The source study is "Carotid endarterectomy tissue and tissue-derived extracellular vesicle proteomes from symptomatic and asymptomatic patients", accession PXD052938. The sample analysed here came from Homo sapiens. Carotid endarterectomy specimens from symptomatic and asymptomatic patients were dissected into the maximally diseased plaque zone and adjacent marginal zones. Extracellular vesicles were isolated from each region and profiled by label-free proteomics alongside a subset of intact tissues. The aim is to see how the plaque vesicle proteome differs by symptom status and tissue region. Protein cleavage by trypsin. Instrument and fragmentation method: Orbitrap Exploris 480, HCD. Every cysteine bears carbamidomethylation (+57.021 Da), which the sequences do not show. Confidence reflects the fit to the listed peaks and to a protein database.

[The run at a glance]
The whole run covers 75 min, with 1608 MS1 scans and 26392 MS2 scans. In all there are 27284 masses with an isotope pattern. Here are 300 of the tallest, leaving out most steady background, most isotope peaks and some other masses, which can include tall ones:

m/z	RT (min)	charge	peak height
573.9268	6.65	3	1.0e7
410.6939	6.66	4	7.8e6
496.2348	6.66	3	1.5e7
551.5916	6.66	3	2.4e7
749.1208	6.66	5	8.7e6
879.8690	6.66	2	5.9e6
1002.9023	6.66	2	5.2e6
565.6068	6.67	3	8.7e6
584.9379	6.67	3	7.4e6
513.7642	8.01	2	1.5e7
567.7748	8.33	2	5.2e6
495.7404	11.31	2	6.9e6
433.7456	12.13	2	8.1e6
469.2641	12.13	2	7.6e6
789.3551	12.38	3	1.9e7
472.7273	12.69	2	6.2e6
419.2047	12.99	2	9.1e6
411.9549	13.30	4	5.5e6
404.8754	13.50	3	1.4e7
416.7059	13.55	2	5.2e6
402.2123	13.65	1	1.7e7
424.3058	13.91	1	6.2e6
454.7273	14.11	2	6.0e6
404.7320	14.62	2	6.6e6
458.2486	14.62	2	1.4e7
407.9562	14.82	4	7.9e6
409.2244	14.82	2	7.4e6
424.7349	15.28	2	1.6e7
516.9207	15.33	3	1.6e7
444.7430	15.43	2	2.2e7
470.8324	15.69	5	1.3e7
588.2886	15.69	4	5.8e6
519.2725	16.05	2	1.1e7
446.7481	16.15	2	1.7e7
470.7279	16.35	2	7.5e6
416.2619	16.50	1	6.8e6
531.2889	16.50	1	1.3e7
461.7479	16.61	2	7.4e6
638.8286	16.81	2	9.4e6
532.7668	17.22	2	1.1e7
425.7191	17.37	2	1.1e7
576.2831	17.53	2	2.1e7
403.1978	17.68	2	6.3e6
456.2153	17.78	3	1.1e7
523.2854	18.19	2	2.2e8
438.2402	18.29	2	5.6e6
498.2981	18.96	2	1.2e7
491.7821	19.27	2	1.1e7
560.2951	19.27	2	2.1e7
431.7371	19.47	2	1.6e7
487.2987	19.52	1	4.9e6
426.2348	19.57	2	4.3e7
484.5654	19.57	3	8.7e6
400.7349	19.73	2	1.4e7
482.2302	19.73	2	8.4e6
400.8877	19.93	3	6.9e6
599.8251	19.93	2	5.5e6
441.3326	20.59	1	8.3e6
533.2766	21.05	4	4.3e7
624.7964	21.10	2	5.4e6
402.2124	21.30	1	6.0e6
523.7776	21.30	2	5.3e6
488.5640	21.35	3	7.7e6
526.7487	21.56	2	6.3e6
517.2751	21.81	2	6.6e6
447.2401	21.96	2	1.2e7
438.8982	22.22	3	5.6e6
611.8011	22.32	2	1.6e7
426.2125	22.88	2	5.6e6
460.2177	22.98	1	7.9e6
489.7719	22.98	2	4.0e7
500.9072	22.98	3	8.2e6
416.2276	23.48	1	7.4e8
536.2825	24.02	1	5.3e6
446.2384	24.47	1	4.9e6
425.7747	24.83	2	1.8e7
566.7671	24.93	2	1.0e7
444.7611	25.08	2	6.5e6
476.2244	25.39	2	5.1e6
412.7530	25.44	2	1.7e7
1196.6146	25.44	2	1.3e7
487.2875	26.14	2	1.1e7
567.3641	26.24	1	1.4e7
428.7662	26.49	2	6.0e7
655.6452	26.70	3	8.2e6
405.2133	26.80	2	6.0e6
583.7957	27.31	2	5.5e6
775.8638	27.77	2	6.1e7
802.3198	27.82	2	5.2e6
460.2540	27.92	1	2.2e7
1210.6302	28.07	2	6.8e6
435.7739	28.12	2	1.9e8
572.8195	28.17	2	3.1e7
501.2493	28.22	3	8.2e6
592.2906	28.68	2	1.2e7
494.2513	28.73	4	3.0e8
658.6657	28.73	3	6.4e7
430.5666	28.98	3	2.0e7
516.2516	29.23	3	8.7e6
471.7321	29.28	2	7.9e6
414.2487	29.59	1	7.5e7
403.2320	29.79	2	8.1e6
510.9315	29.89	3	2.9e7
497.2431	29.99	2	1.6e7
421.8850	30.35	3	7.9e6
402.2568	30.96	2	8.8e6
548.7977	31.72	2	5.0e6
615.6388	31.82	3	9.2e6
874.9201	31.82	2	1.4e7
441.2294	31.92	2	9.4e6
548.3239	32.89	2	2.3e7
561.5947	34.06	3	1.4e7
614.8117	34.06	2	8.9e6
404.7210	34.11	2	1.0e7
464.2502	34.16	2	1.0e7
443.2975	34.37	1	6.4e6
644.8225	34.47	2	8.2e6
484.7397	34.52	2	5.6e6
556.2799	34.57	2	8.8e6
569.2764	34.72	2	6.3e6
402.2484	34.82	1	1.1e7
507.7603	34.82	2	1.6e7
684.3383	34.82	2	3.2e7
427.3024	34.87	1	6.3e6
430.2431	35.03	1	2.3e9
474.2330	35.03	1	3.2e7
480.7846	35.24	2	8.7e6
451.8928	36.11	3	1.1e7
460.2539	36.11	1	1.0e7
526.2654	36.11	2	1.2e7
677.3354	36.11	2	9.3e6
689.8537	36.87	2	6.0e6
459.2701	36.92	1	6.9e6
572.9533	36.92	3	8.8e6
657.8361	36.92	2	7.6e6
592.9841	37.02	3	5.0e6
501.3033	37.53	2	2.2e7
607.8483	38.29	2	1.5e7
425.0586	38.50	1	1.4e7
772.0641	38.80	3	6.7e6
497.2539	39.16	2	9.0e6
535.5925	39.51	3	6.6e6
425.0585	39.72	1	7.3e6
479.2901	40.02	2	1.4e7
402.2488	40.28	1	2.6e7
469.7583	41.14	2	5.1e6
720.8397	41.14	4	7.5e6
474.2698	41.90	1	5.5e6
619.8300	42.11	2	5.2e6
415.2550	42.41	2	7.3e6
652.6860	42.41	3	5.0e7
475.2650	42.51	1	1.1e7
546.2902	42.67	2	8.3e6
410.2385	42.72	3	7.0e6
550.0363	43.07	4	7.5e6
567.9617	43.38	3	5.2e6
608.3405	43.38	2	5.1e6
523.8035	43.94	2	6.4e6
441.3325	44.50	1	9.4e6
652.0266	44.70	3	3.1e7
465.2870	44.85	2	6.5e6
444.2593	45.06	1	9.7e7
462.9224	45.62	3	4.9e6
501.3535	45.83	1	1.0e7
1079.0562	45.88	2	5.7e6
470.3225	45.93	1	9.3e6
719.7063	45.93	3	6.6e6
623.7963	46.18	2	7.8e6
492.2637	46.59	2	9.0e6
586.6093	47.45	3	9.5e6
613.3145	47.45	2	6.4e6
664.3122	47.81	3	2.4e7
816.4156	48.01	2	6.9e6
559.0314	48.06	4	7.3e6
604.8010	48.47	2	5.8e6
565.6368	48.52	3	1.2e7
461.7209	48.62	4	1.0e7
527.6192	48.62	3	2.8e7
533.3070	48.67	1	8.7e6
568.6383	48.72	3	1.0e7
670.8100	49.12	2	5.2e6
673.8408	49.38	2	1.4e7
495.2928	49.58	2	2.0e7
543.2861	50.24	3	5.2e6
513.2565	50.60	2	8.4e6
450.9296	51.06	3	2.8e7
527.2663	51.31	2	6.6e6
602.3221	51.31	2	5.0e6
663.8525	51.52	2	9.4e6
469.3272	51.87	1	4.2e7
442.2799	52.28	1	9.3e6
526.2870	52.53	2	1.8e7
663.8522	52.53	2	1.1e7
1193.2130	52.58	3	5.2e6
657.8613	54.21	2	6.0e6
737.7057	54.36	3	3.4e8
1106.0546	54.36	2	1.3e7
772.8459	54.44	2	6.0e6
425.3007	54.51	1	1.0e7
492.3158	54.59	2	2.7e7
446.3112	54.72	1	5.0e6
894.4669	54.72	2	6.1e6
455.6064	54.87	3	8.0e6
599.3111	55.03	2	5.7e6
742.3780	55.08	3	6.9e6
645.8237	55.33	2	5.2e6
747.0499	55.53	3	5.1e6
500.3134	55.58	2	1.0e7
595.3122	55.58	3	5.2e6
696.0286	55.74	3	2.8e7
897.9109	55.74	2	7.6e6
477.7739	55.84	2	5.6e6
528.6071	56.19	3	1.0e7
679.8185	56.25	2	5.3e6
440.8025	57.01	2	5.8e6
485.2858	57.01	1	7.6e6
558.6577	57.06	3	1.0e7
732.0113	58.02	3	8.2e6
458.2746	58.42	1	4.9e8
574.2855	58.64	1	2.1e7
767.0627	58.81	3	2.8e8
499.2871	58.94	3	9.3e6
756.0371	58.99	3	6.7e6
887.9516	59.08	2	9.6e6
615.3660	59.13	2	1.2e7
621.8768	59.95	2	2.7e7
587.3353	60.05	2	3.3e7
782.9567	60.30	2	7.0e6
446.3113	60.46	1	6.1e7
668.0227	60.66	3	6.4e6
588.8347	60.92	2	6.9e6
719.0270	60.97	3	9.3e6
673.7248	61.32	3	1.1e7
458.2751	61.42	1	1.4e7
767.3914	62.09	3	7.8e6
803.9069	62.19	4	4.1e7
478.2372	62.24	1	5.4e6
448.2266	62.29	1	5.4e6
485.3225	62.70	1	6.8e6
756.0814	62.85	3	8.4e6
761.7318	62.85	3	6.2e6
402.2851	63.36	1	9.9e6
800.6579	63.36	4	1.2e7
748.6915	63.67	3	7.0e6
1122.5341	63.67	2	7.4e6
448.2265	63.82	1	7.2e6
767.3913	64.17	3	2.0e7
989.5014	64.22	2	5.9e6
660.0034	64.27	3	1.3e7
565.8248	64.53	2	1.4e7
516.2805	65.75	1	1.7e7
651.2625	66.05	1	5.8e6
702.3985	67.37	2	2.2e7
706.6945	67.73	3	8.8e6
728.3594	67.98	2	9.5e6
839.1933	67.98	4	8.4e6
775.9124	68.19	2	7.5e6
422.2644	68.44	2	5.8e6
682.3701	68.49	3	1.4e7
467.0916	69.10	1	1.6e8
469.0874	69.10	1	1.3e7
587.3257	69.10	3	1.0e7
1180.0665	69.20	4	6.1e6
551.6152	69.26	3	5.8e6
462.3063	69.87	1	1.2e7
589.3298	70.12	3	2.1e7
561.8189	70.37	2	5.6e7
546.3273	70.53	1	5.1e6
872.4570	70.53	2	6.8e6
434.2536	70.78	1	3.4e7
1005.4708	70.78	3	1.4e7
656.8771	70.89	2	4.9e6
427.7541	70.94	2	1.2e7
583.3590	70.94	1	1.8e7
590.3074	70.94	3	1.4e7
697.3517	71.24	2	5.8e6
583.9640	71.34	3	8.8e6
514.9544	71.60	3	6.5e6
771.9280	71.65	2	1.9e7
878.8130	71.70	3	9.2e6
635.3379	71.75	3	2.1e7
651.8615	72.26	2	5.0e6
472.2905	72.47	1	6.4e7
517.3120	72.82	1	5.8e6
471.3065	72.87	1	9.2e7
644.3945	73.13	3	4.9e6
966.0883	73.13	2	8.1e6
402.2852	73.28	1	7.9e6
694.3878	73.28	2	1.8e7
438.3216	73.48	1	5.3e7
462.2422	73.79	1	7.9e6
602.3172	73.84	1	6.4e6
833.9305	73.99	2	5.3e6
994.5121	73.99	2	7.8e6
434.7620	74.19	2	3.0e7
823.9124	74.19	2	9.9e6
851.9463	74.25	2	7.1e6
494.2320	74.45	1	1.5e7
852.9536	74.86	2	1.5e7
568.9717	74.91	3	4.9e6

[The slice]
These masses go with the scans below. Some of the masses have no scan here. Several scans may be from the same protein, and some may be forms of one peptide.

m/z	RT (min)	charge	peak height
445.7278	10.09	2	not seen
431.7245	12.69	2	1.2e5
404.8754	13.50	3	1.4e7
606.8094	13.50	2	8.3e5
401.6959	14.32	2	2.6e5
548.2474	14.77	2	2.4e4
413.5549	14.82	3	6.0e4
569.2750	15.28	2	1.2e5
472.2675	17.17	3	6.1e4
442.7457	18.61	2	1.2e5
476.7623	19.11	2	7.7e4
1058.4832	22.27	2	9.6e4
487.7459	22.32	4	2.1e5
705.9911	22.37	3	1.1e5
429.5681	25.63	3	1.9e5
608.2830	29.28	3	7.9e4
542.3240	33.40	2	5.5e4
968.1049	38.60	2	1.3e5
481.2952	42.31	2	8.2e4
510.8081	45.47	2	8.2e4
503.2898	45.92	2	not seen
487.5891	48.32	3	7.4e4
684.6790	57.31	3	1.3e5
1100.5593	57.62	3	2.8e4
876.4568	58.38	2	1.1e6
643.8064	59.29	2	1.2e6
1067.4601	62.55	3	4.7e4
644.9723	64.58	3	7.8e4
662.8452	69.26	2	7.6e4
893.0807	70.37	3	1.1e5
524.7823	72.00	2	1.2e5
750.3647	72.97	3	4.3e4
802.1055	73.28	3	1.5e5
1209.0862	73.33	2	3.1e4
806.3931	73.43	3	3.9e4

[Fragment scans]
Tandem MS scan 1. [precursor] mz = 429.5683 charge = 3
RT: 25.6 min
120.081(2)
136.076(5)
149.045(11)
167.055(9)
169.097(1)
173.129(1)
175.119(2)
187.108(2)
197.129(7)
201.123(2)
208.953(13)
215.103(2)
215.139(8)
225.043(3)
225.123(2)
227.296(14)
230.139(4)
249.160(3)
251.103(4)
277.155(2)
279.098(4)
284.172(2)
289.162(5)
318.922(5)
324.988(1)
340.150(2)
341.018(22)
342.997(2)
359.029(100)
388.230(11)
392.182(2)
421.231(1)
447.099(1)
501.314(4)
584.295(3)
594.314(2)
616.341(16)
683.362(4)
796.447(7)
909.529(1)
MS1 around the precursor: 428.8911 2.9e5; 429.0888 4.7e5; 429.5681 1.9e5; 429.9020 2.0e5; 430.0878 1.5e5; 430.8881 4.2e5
Fragment assignments: y2 = 284.172; y3 = 421.231; y4 = 584.295; y5 = 683.362; y6 = 796.447; y7 = 909.529; y9(2+) = 594.314; b2 = 215.103; a2 = 187.108; imm. Y = 136.076
Candidate: VDYILVYHHK [highly likely, 90%]
Protein: Anoctamin-1 (ANO1, Q5XXA6)

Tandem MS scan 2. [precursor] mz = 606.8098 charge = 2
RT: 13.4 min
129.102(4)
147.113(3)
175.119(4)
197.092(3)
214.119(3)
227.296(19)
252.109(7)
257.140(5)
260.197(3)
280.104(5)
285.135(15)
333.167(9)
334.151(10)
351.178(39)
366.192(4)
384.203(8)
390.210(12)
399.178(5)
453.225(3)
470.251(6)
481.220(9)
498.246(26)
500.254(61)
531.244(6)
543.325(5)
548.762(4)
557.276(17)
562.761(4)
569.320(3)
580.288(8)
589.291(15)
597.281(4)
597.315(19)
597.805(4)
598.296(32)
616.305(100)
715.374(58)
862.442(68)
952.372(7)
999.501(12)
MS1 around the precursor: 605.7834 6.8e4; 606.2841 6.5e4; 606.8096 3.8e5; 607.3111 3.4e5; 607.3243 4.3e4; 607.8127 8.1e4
Fragment assignments: y1 = 175.119; y4 = 390.210; y6 = 616.305; y7 = 715.374; y8 = 862.442; y9 = 999.501; y9(2+) = 500.254; y10(2+) = 557.276; b2 = 214.119; b3 = 351.178; b4 = 498.246; b5 = 597.315; y10-NH3(2+) = 548.762; b2-NH3 = 197.092; b3-H2O = 333.167; b3-NH3 = 334.151; b4-NH3 = 481.220; b5-NH3 = 580.288; a4 = 470.251; a5 = 569.320; precursor-H2O(2+) = 597.805; precursor-NH3(2+) = 598.296; internal NH = 252.109; internal HF-CO = 257.140; internal HF = 285.135; internal HFV = 384.203; internal NHF = 399.178
Candidate: VNHFVPEAGSR [almost certain, 99%]
Protein: Collagen alpha-3(VI) chain (COL6A3, P12111)

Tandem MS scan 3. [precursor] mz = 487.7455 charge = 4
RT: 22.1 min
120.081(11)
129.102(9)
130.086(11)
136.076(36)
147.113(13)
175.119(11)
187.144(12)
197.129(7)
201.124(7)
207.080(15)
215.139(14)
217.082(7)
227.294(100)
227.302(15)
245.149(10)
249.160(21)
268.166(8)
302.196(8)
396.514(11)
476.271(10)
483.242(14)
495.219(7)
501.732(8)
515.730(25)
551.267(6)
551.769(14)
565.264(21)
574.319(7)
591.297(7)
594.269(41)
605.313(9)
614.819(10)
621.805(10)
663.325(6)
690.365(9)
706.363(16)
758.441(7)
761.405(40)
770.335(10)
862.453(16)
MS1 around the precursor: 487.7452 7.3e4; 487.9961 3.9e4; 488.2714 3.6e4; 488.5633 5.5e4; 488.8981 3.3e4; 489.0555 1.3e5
Fragment assignments: y1 = 147.113; y4 = 476.271; y5 = 605.313; y6 = 706.363; b6 = 770.335; b8(2+) = 515.730; b9(2+) = 565.264; b10(2+) = 621.805; y1-H2O = 129.102; y1-NH3 = 130.086; b11-H2O(2+) = 663.325; precursor-H2O(4+) = 483.242; internal PYVLT = 574.319; imm. Y = 136.076
Candidate: NM[Oxidation]RSQHPYVLTEDTLK [highly likely, 90%]
Protein: Collagen alpha-3(VI) chain (COL6A3, P12111)

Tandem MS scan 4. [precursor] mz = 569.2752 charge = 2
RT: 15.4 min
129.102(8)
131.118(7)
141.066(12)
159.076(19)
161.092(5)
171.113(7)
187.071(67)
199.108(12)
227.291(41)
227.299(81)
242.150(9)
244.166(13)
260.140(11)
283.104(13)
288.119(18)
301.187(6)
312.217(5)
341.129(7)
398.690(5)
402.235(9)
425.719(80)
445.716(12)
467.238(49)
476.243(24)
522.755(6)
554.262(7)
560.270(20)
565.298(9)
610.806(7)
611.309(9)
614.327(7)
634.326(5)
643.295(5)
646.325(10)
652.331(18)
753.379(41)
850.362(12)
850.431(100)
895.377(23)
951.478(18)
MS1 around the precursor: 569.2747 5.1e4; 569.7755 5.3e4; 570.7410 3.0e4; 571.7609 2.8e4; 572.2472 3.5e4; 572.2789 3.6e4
Fragment assignments: y2 = 244.166; y3 = 301.187; y4 = 402.235; y5 = 565.298; y6 = 652.331; y7 = 753.379; y8 = 850.431; y8(2+) = 425.719; y9 = 951.478; y9(2+) = 476.243; b2 = 187.071; b3 = 288.119; y1-H2O = 129.102; y6-H2O = 634.326; y9-H2O(2+) = 467.238; a2 = 159.076; precursor-H2O(2+) = 560.270; internal TP-CO = 171.113; internal TP = 199.108
Candidate: GETPTSYTGPK [almost certain, 99%]
Protein: MAM domain-containing protein 2 (MAMDC2, Q7Z304)

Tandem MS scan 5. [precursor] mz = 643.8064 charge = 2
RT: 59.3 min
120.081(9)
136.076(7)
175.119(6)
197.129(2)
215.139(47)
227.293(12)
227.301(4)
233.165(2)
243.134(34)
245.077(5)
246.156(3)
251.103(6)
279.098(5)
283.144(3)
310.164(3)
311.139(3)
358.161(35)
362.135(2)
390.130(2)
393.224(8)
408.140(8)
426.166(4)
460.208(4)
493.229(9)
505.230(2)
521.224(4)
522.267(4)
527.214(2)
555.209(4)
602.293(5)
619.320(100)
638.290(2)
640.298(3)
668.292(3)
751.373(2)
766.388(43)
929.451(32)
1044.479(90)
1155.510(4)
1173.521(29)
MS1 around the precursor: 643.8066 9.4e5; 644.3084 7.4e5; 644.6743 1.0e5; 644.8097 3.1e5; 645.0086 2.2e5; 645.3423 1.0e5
Fragment assignments: y1 = 175.119; y2 = 246.156; y3 = 393.224; y4 = 522.267; y5 = 619.320; y5(2+) = 310.164; y6 = 766.388; y7 = 929.451; y8 = 1044.479; y9 = 1173.521; b2 = 243.134; b3 = 358.161; b4 = 521.224; b5 = 668.292; y5-NH3 = 602.293; y9-H2O = 1155.510; a2 = 215.139; a4 = 493.229; a5 = 640.298; internal ED = 245.077; internal DY-CO = 251.103; internal DY = 279.098; internal YF-CO = 283.144; internal YF = 311.139; internal EDY-H2O = 390.130; internal EDY = 408.140; internal DYF = 426.166; internal EDYF = 555.209; imm. F = 120.081; imm. Y = 136.076
Candidate: IEDYFPEFAR [almost certain, 99%]
Protein: Guanine nucleotide-binding protein G(s) subunit alpha isoforms short (GNAS, P63092)

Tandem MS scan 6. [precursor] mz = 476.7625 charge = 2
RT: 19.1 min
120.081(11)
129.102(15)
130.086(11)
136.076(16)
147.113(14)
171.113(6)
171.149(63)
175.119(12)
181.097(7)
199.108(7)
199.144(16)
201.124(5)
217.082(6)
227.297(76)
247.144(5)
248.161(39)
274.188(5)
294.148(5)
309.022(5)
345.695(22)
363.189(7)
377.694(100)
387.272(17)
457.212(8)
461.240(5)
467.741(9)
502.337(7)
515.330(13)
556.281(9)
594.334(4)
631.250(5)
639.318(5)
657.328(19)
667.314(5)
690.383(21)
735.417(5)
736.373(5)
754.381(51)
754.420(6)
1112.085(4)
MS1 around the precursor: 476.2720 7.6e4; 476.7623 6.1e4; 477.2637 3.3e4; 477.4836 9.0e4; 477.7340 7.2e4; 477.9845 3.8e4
Fragment assignments: y1 = 147.113; y2 = 294.148; y3 = 457.212; y4 = 556.281; y5 = 657.328; y6 = 754.381; y6(2+) = 377.694; b2 = 199.144; y1-H2O = 129.102; y1-NH3 = 130.086; y5-H2O = 639.318; y6-CH4SO = 690.383; y6-H2O = 736.373; y6-CH4SO(2+) = 345.695; a2 = 171.149; internal PT-CO = 171.113; internal PT-H2O = 181.097; internal PT = 199.108; internal TV = 201.124; internal PTVY = 461.240; imm. Y = 136.076
Candidate: VVPTVYM[Oxidation]K [almost certain, 99%]
Protein: Endoplasmic reticulum-Golgi intermediate compartment protein 3 (ERGIC3, Q9Y282)

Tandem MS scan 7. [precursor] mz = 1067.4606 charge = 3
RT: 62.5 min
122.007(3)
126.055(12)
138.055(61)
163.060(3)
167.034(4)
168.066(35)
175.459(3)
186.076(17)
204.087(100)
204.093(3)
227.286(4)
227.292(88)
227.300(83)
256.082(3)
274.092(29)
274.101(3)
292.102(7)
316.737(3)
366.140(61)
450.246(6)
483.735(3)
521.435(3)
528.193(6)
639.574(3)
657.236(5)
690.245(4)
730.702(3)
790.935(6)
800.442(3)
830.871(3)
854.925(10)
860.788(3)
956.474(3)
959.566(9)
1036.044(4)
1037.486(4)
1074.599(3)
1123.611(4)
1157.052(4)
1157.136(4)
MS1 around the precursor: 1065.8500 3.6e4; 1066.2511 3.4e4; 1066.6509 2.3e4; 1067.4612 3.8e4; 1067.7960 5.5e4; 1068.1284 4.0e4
Fragment assignments: y4 = 450.246; y9 = 959.566; y10 = 1074.599; oxonium HexNAc fragment = 138.055; oxonium HexNAc-2H2O = 168.066; oxonium HexNAc-H2O = 186.076; oxonium HexNAc = 204.087; oxonium NeuAc-H2O = 274.092; oxonium NeuAc = 292.102; oxonium HexHexNAc = 366.140; oxonium Hex2HexNAc = 528.193; oxonium HexHexNAcNeuAc = 657.236; Y1(2+) = 854.925; Y2(2+) = 956.474; Y3(2+) = 1037.486
Candidate: ENTSDPSLVIAFGR, glycosylated (about 1695 Da of glycan, composition uncertain) [highly likely, 90%]
Protein: Lysosome-associated membrane glycoprotein 1 (LAMP1, P11279)

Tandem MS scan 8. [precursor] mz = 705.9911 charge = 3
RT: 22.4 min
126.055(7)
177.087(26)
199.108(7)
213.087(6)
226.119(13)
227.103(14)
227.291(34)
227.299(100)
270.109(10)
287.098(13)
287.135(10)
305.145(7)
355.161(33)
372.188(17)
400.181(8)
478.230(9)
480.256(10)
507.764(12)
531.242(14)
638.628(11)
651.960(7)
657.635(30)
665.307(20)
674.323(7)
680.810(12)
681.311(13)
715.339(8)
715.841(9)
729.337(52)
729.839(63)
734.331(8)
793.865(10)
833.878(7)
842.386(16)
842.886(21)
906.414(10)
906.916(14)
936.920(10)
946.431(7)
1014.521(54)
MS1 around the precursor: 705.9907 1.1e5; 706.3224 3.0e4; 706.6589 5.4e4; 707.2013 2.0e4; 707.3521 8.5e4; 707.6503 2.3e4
Fragment assignments: y2 = 177.087; y3 = 305.145; y5 = 531.242; b3 = 226.119; b16(2+) = 729.337; b19(2+) = 906.414; y3-H2O = 287.135; y19-H2O(2+) = 936.920; b16(2+) 13C = 729.839; b19(2+) 13C = 906.916
Candidate: GAPPPGEPGLSHSGSEQPEQTG [about even, 60%]
Protein: Basal cell adhesion molecule (BCAM, P50895), if the peptide is right

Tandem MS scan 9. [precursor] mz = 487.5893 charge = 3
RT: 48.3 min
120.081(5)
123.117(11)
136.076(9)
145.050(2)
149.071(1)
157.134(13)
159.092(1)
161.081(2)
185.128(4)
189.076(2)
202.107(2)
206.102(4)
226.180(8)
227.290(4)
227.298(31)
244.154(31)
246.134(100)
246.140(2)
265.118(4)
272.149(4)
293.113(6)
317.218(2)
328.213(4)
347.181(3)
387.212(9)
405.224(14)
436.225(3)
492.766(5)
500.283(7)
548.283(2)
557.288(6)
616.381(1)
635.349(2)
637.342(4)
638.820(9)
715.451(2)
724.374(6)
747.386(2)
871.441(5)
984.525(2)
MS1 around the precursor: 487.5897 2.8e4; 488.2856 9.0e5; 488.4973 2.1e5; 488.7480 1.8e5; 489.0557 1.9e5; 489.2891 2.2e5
Fragment assignments: y4 = 500.283; y5 = 637.342; y6 = 724.374; y7 = 871.441; y7(2+) = 436.225; y8 = 984.525; y8(2+) = 492.766; y9(2+) = 557.288; y10(2+) = 638.820; b2 = 185.128; y9-H2O(2+) = 548.283; a2 = 157.134; imm. F = 120.081; imm. Y = 136.076
Candidate: ALYELFSHPVER [almost certain, 99%]
Protein: Transmembrane protein 231 (TMEM231, Q9H6L2)

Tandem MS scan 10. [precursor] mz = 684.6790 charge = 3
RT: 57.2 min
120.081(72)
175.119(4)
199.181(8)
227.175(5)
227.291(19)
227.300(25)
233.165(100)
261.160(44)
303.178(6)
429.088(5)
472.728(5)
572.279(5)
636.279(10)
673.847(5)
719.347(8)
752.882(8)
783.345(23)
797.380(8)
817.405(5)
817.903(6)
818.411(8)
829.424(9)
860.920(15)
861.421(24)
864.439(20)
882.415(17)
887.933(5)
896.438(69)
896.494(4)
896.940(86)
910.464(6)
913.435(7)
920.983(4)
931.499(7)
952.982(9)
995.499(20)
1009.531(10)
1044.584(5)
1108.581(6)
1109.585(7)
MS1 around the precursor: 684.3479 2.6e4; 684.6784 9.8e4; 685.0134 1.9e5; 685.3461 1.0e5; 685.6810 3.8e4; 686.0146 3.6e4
Fragment assignments: y1 = 175.119; y2 = 303.178; y5 = 636.279; y6 = 783.345; y7 = 882.415; y8 = 995.499; y9 = 1108.581; y11(2+) = 673.847; y13(2+) = 752.882; y14(2+) = 817.405; y15(2+) = 860.920; y16(2+) = 896.438; y17(2+) = 952.982; b2 = 261.160; b9(2+) = 472.728; y5-CH4SO = 572.279; y6-CH4SO = 719.347; y7-CH4SO = 818.411; y8-CH4SO = 931.499; y9-CH4SO = 1044.584; y16-CH4SO(2+) = 864.439; y16-NH3(2+) = 887.933; y17-CH4SO(2+) = 920.983; a2 = 233.165; internal LL-CO = 199.181; internal LL = 227.175; imm. F = 120.081; y14(2+) 13C = 817.903; y15(2+) 13C = 861.421; y16(2+) 13C = 896.940; y9 13C = 1109.585
Candidate: FLASEASTHLLVFGM[Oxidation]EQR [almost certain, 99%]
Protein: Left-right determination factor 2 (LEFTY2, O00292)

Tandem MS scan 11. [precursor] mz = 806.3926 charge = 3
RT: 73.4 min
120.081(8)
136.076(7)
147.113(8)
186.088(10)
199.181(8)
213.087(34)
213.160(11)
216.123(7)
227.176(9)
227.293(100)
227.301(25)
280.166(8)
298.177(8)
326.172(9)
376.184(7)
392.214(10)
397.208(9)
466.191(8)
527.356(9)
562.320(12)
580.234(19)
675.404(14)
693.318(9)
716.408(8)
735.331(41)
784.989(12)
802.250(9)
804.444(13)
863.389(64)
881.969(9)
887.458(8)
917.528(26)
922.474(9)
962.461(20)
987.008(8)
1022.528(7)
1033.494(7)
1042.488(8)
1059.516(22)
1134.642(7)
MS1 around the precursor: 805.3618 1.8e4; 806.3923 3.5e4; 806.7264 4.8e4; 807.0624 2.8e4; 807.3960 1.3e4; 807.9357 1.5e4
Fragment assignments: y1 = 147.113; y4 = 376.184; y7 = 735.331; y9 = 863.389; y10 = 962.461; y11 = 1033.494; b2 = 213.160; b10 = 1059.516; b10-NH3 = 1042.488; internal PDI = 326.172; internal PDIA = 397.208; imm. F = 120.081
Candidate: VLGDLNQDGFPDIAVGAPFDGDGK [highly likely, 90%]
Protein: Integrin alpha-7 (ITGA7, Q13683)

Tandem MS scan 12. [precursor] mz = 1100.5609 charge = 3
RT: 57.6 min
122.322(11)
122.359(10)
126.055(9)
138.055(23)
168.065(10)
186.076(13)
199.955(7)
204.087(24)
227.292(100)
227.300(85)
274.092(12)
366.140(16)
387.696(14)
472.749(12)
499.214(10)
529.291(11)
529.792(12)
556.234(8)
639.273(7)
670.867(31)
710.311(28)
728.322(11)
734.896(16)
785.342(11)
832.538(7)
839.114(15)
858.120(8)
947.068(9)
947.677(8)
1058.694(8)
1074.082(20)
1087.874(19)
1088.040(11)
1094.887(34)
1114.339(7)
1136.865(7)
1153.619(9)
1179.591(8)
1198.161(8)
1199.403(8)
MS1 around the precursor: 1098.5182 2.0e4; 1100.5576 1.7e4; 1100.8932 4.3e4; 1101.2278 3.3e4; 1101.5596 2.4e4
Fragment assignments: y7(2+) = 387.696; y9(2+) = 472.749; y10(2+) = 529.291; y13(2+) = 670.867; y15(2+) = 734.896; y22(2+) = 1074.082; b6 = 499.214; b7 = 556.234; b9 = 728.322; b10 = 785.342; b8-H2O = 639.273; b9-H2O = 710.311; precursor-NH3(3+) = 1094.887; y10(2+) 13C = 529.792
Candidate: GPSGEAGTAGPP[Oxidation]GTP[Oxidation]GPQGLLGAP[Oxidation]GILGLP[Oxidation]GSRGER [less likely, 35%]
Protein: Collagen alpha-2(I) chain (COL1A2, P08123), if the peptide is right

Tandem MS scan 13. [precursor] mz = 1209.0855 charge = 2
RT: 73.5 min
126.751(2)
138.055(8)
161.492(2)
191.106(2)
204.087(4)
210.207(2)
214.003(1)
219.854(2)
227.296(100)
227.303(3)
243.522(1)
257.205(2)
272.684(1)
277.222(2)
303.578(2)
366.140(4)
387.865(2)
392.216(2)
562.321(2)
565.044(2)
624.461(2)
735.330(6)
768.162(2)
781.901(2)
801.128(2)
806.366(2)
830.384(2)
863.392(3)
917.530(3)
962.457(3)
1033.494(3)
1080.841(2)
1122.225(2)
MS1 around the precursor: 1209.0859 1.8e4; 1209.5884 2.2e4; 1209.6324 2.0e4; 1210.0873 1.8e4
The same neutral mass as scan 11, in a different charge state and at about the same time. The peaks in common include that scan's y7, y9, y10 and y11.
Fragment assignments: y7 = 735.330; y8 = 806.366; y9 = 863.392; y10 = 962.457; y11 = 1033.494; y17-H2O(2+) = 830.384
Candidate: VLGDLNQDGFPDIAVGAPFDGDGK [about even, 60%]
Protein: Integrin alpha-7 (ITGA7, Q13683), if the peptide is right

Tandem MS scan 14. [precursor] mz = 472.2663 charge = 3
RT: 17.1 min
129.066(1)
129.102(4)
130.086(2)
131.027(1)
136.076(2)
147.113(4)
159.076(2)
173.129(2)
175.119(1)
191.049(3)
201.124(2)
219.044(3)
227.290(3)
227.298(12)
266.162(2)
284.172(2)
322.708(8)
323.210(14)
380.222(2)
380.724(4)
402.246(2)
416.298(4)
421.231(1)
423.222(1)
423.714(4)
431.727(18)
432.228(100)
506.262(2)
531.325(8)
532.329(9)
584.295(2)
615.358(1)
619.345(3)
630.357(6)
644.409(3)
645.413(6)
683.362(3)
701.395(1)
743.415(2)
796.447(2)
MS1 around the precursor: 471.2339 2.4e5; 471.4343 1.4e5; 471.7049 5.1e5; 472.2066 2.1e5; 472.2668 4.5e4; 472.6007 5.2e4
Relative to scan 1, this peptide measures about 128.09 Da heavier. Recurring here: that scan's y2, y3, y4, y5 and y6.
Fragment assignments: y1 = 147.113; y2 = 284.172; y3 = 421.231; y4 = 584.295; y5 = 683.362; y6 = 796.447; b4 = 506.262; b5 = 619.345; y1-H2O = 129.102; y1-NH3 = 130.086; y2-H2O = 266.162; imm. Y = 136.076
Candidate: KVDYILVYHHK [highly likely, 90%]
Protein: Anoctamin-1 (ANO1, Q5XXA6)

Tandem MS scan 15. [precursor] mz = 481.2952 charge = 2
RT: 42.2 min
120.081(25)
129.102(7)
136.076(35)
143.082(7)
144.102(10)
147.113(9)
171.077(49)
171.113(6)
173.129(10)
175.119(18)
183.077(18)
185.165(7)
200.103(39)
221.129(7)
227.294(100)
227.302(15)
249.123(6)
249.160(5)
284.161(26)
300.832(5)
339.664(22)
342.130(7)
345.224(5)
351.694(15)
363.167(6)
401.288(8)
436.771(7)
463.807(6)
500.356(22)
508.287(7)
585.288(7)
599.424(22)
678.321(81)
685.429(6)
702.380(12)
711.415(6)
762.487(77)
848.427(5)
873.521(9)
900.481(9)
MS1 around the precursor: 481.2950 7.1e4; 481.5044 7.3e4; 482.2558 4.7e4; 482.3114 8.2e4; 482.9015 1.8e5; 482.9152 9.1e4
Fragment assignments: y1 = 175.119; y3 = 401.288; y4 = 500.356; y5 = 599.424; y6 = 762.487; b2 = 200.103; b3 = 363.167; y7-NH3 = 873.521; b2-NH3 = 183.077; imm. Y = 136.076
Candidate: AQYVVLLR [almost certain, 99%]
Protein: Left-right determination factor 2 (LEFTY2, O00292)

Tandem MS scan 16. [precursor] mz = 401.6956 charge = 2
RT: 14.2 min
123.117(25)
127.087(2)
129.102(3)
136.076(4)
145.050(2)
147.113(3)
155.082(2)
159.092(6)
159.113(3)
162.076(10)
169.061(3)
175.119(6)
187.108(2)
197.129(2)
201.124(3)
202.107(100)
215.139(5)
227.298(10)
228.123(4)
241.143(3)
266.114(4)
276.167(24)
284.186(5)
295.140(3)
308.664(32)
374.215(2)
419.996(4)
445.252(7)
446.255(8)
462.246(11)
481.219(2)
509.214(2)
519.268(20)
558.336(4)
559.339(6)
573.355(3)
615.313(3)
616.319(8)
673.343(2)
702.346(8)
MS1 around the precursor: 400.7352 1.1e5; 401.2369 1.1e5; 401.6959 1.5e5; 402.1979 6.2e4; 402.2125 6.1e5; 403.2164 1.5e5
Fragment assignments: y1 = 175.119; y2 = 276.167; y3 = 462.246; y4 = 519.268; y5 = 616.319; y5(2+) = 308.664; y6 = 673.343; b2-H2O = 169.061; b3-H2O = 266.114; b5-H2O = 509.214; imm. W = 159.092
Candidate: EGPGWTR [almost certain, 99%]
Protein: MAM domain-containing protein 2 (MAMDC2, Q7Z304)

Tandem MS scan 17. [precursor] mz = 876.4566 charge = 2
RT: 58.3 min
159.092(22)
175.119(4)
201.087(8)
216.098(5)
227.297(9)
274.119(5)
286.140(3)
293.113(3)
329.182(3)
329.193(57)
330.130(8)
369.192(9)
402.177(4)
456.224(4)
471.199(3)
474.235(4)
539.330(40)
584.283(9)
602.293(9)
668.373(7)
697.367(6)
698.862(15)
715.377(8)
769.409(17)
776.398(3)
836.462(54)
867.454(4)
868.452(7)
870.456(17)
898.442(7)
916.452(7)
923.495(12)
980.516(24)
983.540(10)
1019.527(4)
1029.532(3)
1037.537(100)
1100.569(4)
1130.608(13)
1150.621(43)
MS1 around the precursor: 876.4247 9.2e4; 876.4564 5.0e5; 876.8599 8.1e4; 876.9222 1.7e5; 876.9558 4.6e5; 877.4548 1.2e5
Fragment assignments: y1 = 175.119; y3 = 329.193; y5 = 539.330; y6 = 668.373; y8 = 836.462; y9 = 923.495; y10 = 980.516; y11 = 1037.537; y12 = 1150.621; y15(2+) = 776.398; b4 = 474.235; b5 = 602.293; b6 = 715.377; b9 = 916.452; y11-H2O = 1019.527; b3-H2O = 369.192; b4-H2O = 456.224; b5-H2O = 584.283; b6-H2O = 697.367; b9-H2O = 898.442; precursor-H2O(2+) = 867.454; internal SQ = 216.098; internal SW = 274.119; internal SQL = 329.182; internal WSQ = 402.177; imm. W = 159.092
Candidate: LSWSQLGGSPAEPIPGR [almost certain, 99%]
Protein: Basal cell adhesion molecule (BCAM, P50895)
Looks chimeric with: AEEYEFLTPVEEAPK/2 at m/z 876.42, with b2 = 201.087; b3 = 330.130; y7 = 769.409; y8 = 870.456; y9 = 983.540; y10 = 1130.608

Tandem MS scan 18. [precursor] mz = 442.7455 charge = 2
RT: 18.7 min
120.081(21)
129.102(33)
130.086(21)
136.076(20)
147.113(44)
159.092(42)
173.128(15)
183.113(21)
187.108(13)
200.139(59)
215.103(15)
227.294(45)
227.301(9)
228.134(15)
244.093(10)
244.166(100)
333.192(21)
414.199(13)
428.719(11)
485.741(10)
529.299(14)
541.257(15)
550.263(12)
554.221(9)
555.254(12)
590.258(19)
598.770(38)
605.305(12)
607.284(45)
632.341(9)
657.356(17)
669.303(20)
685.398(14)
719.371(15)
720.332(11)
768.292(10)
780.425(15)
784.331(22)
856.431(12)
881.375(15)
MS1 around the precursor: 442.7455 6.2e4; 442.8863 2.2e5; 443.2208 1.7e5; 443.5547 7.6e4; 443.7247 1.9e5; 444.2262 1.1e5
Fragment assignments: y1 = 147.113; y2 = 244.166; y5 = 529.299; y6 = 657.356; b2 = 228.134; y1-H2O = 129.102; y1-NH3 = 130.086; a2 = 200.139; internal QGLD = 414.199
Candidate: NLQGLDPK [highly likely, 95%]
Protein: Scavenger receptor class A member 3 (SCARA3, Q6AZY7)
Looks chimeric with: LNENHSGELWK/3 at m/z 442.89, with y2 = 333.192; y5 = 632.341; y6 = 719.371; y7 = 856.431; b8 = 881.375

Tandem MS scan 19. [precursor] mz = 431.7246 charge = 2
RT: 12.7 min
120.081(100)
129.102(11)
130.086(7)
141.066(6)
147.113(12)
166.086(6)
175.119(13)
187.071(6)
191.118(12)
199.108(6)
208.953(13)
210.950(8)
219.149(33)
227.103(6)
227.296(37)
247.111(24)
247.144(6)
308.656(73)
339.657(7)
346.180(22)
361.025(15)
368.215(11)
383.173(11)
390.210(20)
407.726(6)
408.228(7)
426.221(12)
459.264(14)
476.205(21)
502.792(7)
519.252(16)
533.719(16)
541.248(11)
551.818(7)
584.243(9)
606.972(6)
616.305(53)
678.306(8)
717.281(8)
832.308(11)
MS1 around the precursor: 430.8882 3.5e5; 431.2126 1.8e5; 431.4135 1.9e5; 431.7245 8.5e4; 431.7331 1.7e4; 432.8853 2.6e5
Compared with scan 2, this peptide measures about 350.17 Da lighter. Shared peaks include that scan's y1, y4 and y6. Shifted by that mass: scan 2's b5 to 247.144 (b2 here).
Fragment assignments: y1 = 175.119; y4 = 390.210; y5 = 519.252; y6 = 616.305; y6(2+) = 308.656; b2 = 247.144; a2 = 219.149; internal PE-CO = 199.108; internal PE = 227.103; imm. F = 120.081
Candidate: FVPEAGSR [highly likely, 95%]
Protein: Collagen alpha-3(VI) chain (COL6A3, P12111)

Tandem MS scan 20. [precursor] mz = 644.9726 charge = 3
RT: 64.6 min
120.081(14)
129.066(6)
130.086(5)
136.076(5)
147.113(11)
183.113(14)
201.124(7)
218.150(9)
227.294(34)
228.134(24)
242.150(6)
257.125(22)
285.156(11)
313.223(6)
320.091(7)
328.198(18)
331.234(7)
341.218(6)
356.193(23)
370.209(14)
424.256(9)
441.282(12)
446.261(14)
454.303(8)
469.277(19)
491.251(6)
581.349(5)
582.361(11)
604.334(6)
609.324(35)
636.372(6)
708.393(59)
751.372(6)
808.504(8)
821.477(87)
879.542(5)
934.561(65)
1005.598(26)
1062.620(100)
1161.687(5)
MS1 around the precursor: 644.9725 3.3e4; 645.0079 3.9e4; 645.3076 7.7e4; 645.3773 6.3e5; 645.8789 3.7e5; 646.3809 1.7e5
Fragment assignments: y1 = 147.113; y7 = 808.504; y8 = 879.542; b3 = 320.091; y1-NH3 = 130.086; imm. F = 120.081
Candidate: DGM[Oxidation]LDDDEFALANHLIK [highly likely, 90%]
Protein: EH domain-containing protein 3 (EHD3, Q9NZN3)
Looks chimeric with: GAVGALLVYDIAK/2 at m/z 645.38, with b2 = 129.066; y2 = 218.150; b3 = 228.134; b4 = 285.156; y3 = 331.234; b5 = 356.193; y4 = 446.261; b6 = 469.277; b7 = 582.361; y5 = 609.324; y6 = 708.393; y7 = 821.477; y8 = 934.561; y9 = 1005.598; y10 = 1062.620; y11 = 1161.687

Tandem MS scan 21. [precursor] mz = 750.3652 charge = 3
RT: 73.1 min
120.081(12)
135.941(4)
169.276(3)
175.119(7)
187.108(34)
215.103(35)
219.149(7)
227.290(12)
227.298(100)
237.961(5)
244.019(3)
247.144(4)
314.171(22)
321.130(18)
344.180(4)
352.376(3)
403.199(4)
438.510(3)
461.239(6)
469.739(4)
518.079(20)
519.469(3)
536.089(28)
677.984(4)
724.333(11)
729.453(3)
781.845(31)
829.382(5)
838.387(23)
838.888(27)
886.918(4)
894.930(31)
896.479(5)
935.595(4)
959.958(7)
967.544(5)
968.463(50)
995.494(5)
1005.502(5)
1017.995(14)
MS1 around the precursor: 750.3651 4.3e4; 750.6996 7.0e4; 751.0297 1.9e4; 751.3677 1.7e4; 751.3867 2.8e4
Fragment assignments: y1 = 175.119; y7(2+) = 469.739; y8 = 995.494; y14(2+) = 781.845; y15(2+) = 838.387; y16(2+) = 894.930; y18(2+) = 1017.995; b2 = 215.103; b3 = 314.171; b4 = 461.239; b9 = 968.463; y15-H2O(2+) = 829.382; y17-NH3(2+) = 959.958; a2 = 187.108; internal VF-CO = 219.149; internal VF = 247.144; imm. F = 120.081; y15(2+) 13C = 838.888
Candidate: DVVFLIDGSQSAGPEFQYVR plus a sodium ion in place of a proton (+21.982 Da), site not determined [about even, 40%]
Protein: Collagen alpha-3(VI) chain (COL6A3, P12111), if the peptide is right

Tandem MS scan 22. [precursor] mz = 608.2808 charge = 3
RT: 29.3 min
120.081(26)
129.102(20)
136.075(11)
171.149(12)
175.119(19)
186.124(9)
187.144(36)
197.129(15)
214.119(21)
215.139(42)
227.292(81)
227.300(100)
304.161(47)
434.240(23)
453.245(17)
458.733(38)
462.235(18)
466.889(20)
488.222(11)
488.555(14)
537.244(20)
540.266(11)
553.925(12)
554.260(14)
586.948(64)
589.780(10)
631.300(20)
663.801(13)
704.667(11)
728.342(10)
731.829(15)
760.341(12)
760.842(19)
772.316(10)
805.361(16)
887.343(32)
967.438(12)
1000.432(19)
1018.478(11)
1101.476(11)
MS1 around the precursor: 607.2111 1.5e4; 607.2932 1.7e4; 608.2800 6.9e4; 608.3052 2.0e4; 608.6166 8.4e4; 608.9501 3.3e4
Fragment assignments: y1 = 175.119; y2 = 304.161; y8(2+) = 458.733; y10(2+) = 589.780; y12(2+) = 731.829; y12(3+) = 488.222; y13(2+) = 805.361; y13(3+) = 537.244; b2 = 214.119; b13(2+) = 760.341; a2 = 186.124; precursor-CH4SO(3+) = 586.948; imm. F = 120.081; y12(3+) 13C = 488.555; b13(2+) 13C = 760.842
Candidate: VNFHM[Oxidation]FDVGGQRDER [highly likely, 90%]
Protein: Guanine nucleotide-binding protein G(s) subunit alpha isoforms short (GNAS, P63092) (or a close relative)

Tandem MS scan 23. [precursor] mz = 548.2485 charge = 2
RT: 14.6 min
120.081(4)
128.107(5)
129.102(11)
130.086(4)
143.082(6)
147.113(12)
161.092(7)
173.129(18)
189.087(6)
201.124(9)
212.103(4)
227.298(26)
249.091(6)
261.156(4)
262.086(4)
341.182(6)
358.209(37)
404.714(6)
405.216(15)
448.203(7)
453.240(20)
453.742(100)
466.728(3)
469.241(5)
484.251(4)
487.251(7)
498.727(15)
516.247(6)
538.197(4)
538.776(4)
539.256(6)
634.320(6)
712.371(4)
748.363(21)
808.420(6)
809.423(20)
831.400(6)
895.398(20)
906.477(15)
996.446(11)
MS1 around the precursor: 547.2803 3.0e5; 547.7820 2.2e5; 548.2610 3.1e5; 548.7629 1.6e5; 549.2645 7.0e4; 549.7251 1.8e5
Fragment assignments: y1 = 147.113; y1-H2O = 129.102; y1-NH3 = 130.086; precursor-CH4SO(2+) = 516.247
Candidate: M[Oxidation]DEEIVSEK [about even, 60%]
Protein: Sodium/hydrogen exchanger 6 (SLC9A6, Q92581), if the peptide is right
Looks chimeric with: VTM[Oxidation]NFEPNK/2 at m/z 548.26, with b2 = 201.124; y2 = 261.156; y3 = 358.209; y4 = 487.251; y5 = 634.320; y6 = 748.363; y7 = 895.398; y8 = 996.446

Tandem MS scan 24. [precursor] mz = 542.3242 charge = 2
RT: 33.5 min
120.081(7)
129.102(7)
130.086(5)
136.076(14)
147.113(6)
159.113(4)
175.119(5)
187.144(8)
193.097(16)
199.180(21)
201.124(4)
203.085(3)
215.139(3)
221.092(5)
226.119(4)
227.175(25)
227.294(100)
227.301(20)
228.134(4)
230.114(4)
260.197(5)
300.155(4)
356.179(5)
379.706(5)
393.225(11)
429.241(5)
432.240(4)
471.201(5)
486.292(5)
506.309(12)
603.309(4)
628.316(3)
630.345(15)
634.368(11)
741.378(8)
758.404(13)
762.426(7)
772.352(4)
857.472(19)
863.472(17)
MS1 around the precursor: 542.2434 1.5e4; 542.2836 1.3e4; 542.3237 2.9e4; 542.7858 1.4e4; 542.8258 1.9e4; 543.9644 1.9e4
Fragment assignments: y1 = 147.113; y2 = 260.197; y4 = 486.292; y6 = 630.345; y7 = 758.404; y7(2+) = 379.706; y8 = 857.472; y8(2+) = 429.241; b2 = 227.175; y1-H2O = 129.102; y1-NH3 = 130.086; y7-NH3 = 741.378; a2 = 199.180
Candidate: LLVQGSPELK [almost certain, 99%]
Protein: Basal cell adhesion molecule (BCAM, P50895)

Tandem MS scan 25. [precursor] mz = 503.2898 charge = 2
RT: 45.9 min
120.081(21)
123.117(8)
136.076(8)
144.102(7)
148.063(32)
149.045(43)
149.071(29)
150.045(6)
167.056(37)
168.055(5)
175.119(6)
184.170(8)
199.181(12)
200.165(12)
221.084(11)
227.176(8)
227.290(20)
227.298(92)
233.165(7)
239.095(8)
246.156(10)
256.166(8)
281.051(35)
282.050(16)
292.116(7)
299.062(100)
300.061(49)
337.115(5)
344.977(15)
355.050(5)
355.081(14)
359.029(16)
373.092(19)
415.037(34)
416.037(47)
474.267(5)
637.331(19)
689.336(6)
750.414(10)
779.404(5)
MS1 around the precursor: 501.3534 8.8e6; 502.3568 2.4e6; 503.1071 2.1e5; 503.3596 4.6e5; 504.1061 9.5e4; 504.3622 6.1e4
Fragment assignments: y1 = 175.119; y2 = 246.156; y4 = 474.267; y5 = 637.331; y6 = 750.414; b3 = 256.166; imm. Y = 136.076
Candidate: AALLYLDAR [highly likely, 90%]
Protein: Atrial natriuretic peptide receptor 2 (NPR2, P20594)

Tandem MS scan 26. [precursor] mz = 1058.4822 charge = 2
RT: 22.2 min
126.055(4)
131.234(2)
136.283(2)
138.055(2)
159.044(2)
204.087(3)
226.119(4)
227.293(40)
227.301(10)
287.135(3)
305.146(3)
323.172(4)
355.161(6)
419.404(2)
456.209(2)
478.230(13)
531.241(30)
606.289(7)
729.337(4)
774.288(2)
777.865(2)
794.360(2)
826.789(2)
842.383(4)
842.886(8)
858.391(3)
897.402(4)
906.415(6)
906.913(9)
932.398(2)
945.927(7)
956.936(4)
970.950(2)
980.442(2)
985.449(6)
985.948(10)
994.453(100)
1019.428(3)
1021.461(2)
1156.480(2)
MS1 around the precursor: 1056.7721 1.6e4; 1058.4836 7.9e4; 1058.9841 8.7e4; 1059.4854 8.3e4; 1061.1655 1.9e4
Fragment assignments: y3 = 305.146; y5 = 531.241; y9 = 932.398; y10 = 1019.428; y11 = 1156.480; y18(2+) = 897.402; y19(2+) = 945.927; y20(2+) = 994.453; b3 = 226.119; b4 = 323.172; b7 = 606.289; b16(2+) = 729.337; b19(2+) = 906.415; y3-H2O = 287.135; y20-H2O(2+) = 985.449; y20-NH3(2+) = 985.948; y21-NH3(2+) = 1021.461; internal EQP = 355.161; internal PEQT = 456.209; internal PPPGE = 478.230; b19(2+) 13C = 906.913
Candidate: GAPPPGEPGLSHSGSEQPEQTG [highly likely, 90%]
Protein: Basal cell adhesion molecule (BCAM, P50895)

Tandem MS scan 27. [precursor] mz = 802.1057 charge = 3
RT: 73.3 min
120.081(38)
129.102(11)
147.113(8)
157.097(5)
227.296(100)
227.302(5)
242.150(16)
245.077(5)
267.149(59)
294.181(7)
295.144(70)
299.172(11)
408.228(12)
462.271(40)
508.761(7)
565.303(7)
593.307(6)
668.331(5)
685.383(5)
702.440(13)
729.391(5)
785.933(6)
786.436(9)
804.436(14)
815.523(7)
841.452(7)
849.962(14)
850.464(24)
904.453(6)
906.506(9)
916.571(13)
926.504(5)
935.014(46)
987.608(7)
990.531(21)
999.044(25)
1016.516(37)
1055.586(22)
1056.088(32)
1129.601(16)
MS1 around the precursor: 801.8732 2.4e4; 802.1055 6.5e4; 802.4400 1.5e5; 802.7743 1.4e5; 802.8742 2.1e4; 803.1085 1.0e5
Fragment assignments: y1 = 147.113; y2 = 294.181; y4 = 462.271; y7 = 804.436; y9 = 1016.516; y9(2+) = 508.761; y10 = 1129.601; y10(2+) = 565.303; y13(2+) = 729.391; y14(2+) = 785.933; y15(2+) = 849.962; y16(2+) = 906.506; y17(2+) = 935.014; y18(2+) = 999.044; y19(2+) = 1055.586; b2 = 295.144; b3 = 408.228; b5 = 593.307; y1-H2O = 129.102; y15-NH3(2+) = 841.452; y17-NH3(2+) = 926.504; y18-NH3(2+) = 990.531; a2 = 267.149; internal LQ = 242.150; internal LQG = 299.172; imm. F = 120.081; y14(2+) 13C = 786.436; y15(2+) 13C = 850.464; y19(2+) 13C = 1056.088
Candidate: FFLQGIQLNTILPDARDPAFK [almost certain, 99%]
Protein: Lysosome-associated membrane glycoprotein 1 (LAMP1, P11279)

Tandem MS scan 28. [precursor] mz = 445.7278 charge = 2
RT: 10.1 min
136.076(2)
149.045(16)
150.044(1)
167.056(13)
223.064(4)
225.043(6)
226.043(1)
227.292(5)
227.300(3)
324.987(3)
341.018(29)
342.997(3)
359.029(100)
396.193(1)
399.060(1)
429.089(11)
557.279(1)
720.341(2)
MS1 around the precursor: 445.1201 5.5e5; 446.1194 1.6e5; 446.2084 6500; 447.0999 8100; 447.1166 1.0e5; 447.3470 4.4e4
Fragment assignments: y5 = 557.279; y6 = 720.341; y7(2+) = 396.193; imm. Y = 136.076
Candidate: VAYSHTGR [highly likely, 90%]
Protein: Endoplasmic reticulum-Golgi intermediate compartment protein 1 (ERGIC1, Q969X5)

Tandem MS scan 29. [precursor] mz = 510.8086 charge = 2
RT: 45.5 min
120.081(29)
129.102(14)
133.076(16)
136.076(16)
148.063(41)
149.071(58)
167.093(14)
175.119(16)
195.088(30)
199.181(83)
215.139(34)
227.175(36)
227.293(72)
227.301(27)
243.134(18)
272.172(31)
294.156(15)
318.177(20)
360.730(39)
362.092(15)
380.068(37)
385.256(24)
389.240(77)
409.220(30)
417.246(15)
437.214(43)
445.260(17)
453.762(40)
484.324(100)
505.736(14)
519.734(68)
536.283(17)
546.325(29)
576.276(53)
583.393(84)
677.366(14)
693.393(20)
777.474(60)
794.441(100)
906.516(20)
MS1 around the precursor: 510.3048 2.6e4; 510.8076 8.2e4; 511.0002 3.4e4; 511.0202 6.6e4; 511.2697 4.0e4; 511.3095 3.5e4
Fragment assignments: y6 = 693.393; y7 = 794.441; b2 = 227.175; b5 = 546.325; y1-H2O = 129.102; y8-H2O(2+) = 445.260; a2 = 199.181; imm. F = 120.081
Candidate: LLTFASQLK [highly likely, 90%]
Protein: Solute carrier family 12 member 4 (SLC12A4, Q9UP95) (or a close relative)

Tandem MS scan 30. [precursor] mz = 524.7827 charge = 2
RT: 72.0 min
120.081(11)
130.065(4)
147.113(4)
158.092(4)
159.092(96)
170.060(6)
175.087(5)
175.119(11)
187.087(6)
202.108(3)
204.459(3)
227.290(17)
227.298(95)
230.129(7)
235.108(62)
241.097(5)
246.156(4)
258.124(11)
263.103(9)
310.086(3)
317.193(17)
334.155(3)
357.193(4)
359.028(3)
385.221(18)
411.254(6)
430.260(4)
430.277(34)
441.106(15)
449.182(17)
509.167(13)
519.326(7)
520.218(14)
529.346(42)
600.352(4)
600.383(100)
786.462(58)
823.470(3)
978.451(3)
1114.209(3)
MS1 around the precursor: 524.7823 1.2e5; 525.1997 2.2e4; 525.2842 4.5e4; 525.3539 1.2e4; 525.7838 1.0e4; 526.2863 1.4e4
Fragment assignments: y1 = 175.119; y2 = 246.156; y3 = 317.193; y4 = 430.277; y5 = 529.346; y6 = 600.383; y7 = 786.462; b2 = 263.103; b3 = 449.182; b4 = 520.218; y1-NH3 = 158.092; y7-NH3(2+) = 385.221; a2 = 235.108; internal WA-CO = 230.129; internal WA = 258.124; internal FW = 334.155; internal WAV = 357.193; imm. F = 120.081; imm. W = 159.092
Candidate: DFWAVLAAR [almost certain, 99%]
Protein: Anoctamin-1 (ANO1, Q5XXA6)

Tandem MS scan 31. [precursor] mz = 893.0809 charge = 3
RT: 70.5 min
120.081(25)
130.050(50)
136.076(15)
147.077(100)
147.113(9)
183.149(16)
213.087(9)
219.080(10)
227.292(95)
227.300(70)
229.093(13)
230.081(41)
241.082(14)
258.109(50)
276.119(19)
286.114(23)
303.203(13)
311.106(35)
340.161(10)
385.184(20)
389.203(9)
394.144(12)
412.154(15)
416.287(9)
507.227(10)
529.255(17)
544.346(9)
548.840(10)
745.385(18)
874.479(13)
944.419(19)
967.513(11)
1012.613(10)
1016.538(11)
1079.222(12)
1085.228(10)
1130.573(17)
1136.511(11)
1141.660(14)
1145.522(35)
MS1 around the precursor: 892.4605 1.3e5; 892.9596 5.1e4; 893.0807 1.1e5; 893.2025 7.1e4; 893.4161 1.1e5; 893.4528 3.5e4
Fragment assignments: y1 = 147.077; y2 = 276.119; y3 = 389.203; b2 = 311.106; b3 = 412.154; b8 = 944.419; y1-NH3 = 130.050; y2-H2O = 258.109; b3-H2O = 394.144; b4-H2O = 507.227; b20-NH3(2+) = 1136.511; imm. F = 120.081; imm. Y = 136.076
Candidate: YM[Oxidation]TISGFQIEETIDRETSGNLEQ [highly likely, 90%]
Protein: Annexin A5 (ANXA5, P08758)

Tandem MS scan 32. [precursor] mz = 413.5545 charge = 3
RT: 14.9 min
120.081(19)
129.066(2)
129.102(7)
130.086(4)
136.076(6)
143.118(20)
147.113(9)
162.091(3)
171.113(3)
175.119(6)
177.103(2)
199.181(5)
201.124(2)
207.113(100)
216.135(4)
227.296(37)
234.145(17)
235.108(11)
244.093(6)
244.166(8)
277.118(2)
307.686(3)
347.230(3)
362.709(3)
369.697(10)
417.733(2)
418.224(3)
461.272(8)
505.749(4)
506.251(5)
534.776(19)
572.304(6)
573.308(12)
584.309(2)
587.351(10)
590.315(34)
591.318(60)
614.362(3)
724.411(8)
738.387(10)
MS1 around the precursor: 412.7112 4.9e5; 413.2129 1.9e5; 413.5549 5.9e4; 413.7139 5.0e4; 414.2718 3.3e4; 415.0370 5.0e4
Fragment assignments: y1 = 175.119; y5 = 587.351; y6 = 724.411; y6(2+) = 362.709; y9(2+) = 534.776; y10(2+) = 584.309; b2 = 171.113; y7-H2O(2+) = 417.733; y7-NH3(2+) = 418.224; a2 = 143.118
Candidate: AVDTQHGEILR [almost certain, 99%]
Protein: Scavenger receptor class A member 3 (SCARA3, Q6AZY7)

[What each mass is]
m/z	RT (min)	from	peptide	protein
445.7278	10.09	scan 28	VAYSHTGR	ERGIC1
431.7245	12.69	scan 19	FVPEAGSR	COL6A3
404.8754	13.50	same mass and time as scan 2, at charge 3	VNHFVPEAGSR	COL6A3
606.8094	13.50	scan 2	VNHFVPEAGSR	COL6A3
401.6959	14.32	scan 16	EGPGWTR	MAMDC2
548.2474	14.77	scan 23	M[Oxidation]DEEIVSEK (uncertain)	SLC9A6, if the peptide is right
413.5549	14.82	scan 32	AVDTQHGEILR	SCARA3
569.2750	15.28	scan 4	GETPTSYTGPK	MAMDC2
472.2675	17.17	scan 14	KVDYILVYHHK	ANO1
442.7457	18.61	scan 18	NLQGLDPK	SCARA3
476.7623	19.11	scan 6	VVPTVYM[Oxidation]K	ERGIC3
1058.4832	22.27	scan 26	GAPPPGEPGLSHSGSEQPEQTG	BCAM
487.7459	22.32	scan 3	NM[Oxidation]RSQHPYVLTEDTLK	COL6A3
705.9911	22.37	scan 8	GAPPPGEPGLSHSGSEQPEQTG (uncertain)	BCAM, if the peptide is right
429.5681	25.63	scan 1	VDYILVYHHK	ANO1
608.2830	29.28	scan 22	VNFHM[Oxidation]FDVGGQRDER	GNAS (or a close relative)
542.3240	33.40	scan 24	LLVQGSPELK	BCAM
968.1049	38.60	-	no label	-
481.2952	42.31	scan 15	AQYVVLLR	LEFTY2
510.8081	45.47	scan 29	LLTFASQLK	SLC12A4 (or a close relative)
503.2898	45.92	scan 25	AALLYLDAR	NPR2
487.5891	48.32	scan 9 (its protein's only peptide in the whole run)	ALYELFSHPVER	TMEM231 (rests on one peptide)
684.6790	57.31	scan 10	FLASEASTHLLVFGM[Oxidation]EQR	LEFTY2
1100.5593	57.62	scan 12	GPSGEAGTAGPP[Oxidation]GTP[Oxidation]GPQGLLGAP[Oxidation]GILGLP[Oxidation]GSRGER (only a guess)	COL1A2, if the peptide is right
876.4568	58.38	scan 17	LSWSQLGGSPAEPIPGR	BCAM
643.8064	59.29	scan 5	IEDYFPEFAR	GNAS
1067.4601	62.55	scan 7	ENTSDPSLVIAFGR carrying about 1695 Da of N-glycan of unsettled composition	LAMP1
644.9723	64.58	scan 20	DGM[Oxidation]LDDDEFALANHLIK	EHD3
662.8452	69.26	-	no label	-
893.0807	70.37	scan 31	YM[Oxidation]TISGFQIEETIDRETSGNLEQ	ANXA5
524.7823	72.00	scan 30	DFWAVLAAR	ANO1
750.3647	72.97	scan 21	DVVFLIDGSQSAGPEFQYVR plus a sodium ion in place of a proton (+21.982 Da), site not determined (only a guess)	COL6A3, if the peptide is right
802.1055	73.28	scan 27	FFLQGIQLNTILPDARDPAFK	LAMP1
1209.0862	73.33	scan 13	VLGDLNQDGFPDIAVGAPFDGDGK (uncertain)	ITGA7, if the peptide is right
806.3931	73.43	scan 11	VLGDLNQDGFPDIAVGAPFDGDGK	ITGA7

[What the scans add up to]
- Scans 1, 14 and 30: 3 peptides of Anoctamin-1 (ANO1, Q5XXA6). These scans cover residues 61-71 and 882-890 of its 986 residues.
- Scans 2, 3 and 19: 3 peptides of Collagen alpha-3(VI) chain (COL6A3, P12111). These scans cover residues 1728-1738 and 1916-1931 of its 3177 residues. Scan 21 may belong here too.
- Scans 4 and 16: 2 peptides of MAM domain-containing protein 2 (MAMDC2, Q7Z304). These scans cover residues 356-362 and 533-543 of its 686 residues.
- Scans 5 and 22: 2 peptides of Guanine nucleotide-binding protein G(s) subunit alpha isoforms short (GNAS, P63092). These scans cover residues 217-231 and 308-317 of its 394 residues. 1 of the peptides could also come from a close relative.
- Scans 7 and 27: 2 peptides of Lysosome-associated membrane glycoprotein 1 (LAMP1, P11279). These scans cover residues 83-96 and 299-319 of its 417 residues.
- Scans 10 and 15: 2 peptides of Left-right determination factor 2 (LEFTY2, O00292). These scans cover residues 59-66 and 89-106 of its 366 residues.
- Scans 17, 24 and 26: 3 peptides of Basal cell adhesion molecule (BCAM, P50895). These scans cover residues 442-451, 483-499 and 586-607 of its 628 residues. Scan 8 may belong here too.
- Scans 18 and 32: 2 peptides of Scavenger receptor class A member 3 (SCARA3, Q6AZY7). These scans cover residues 104-111 and 440-450 of its 606 residues.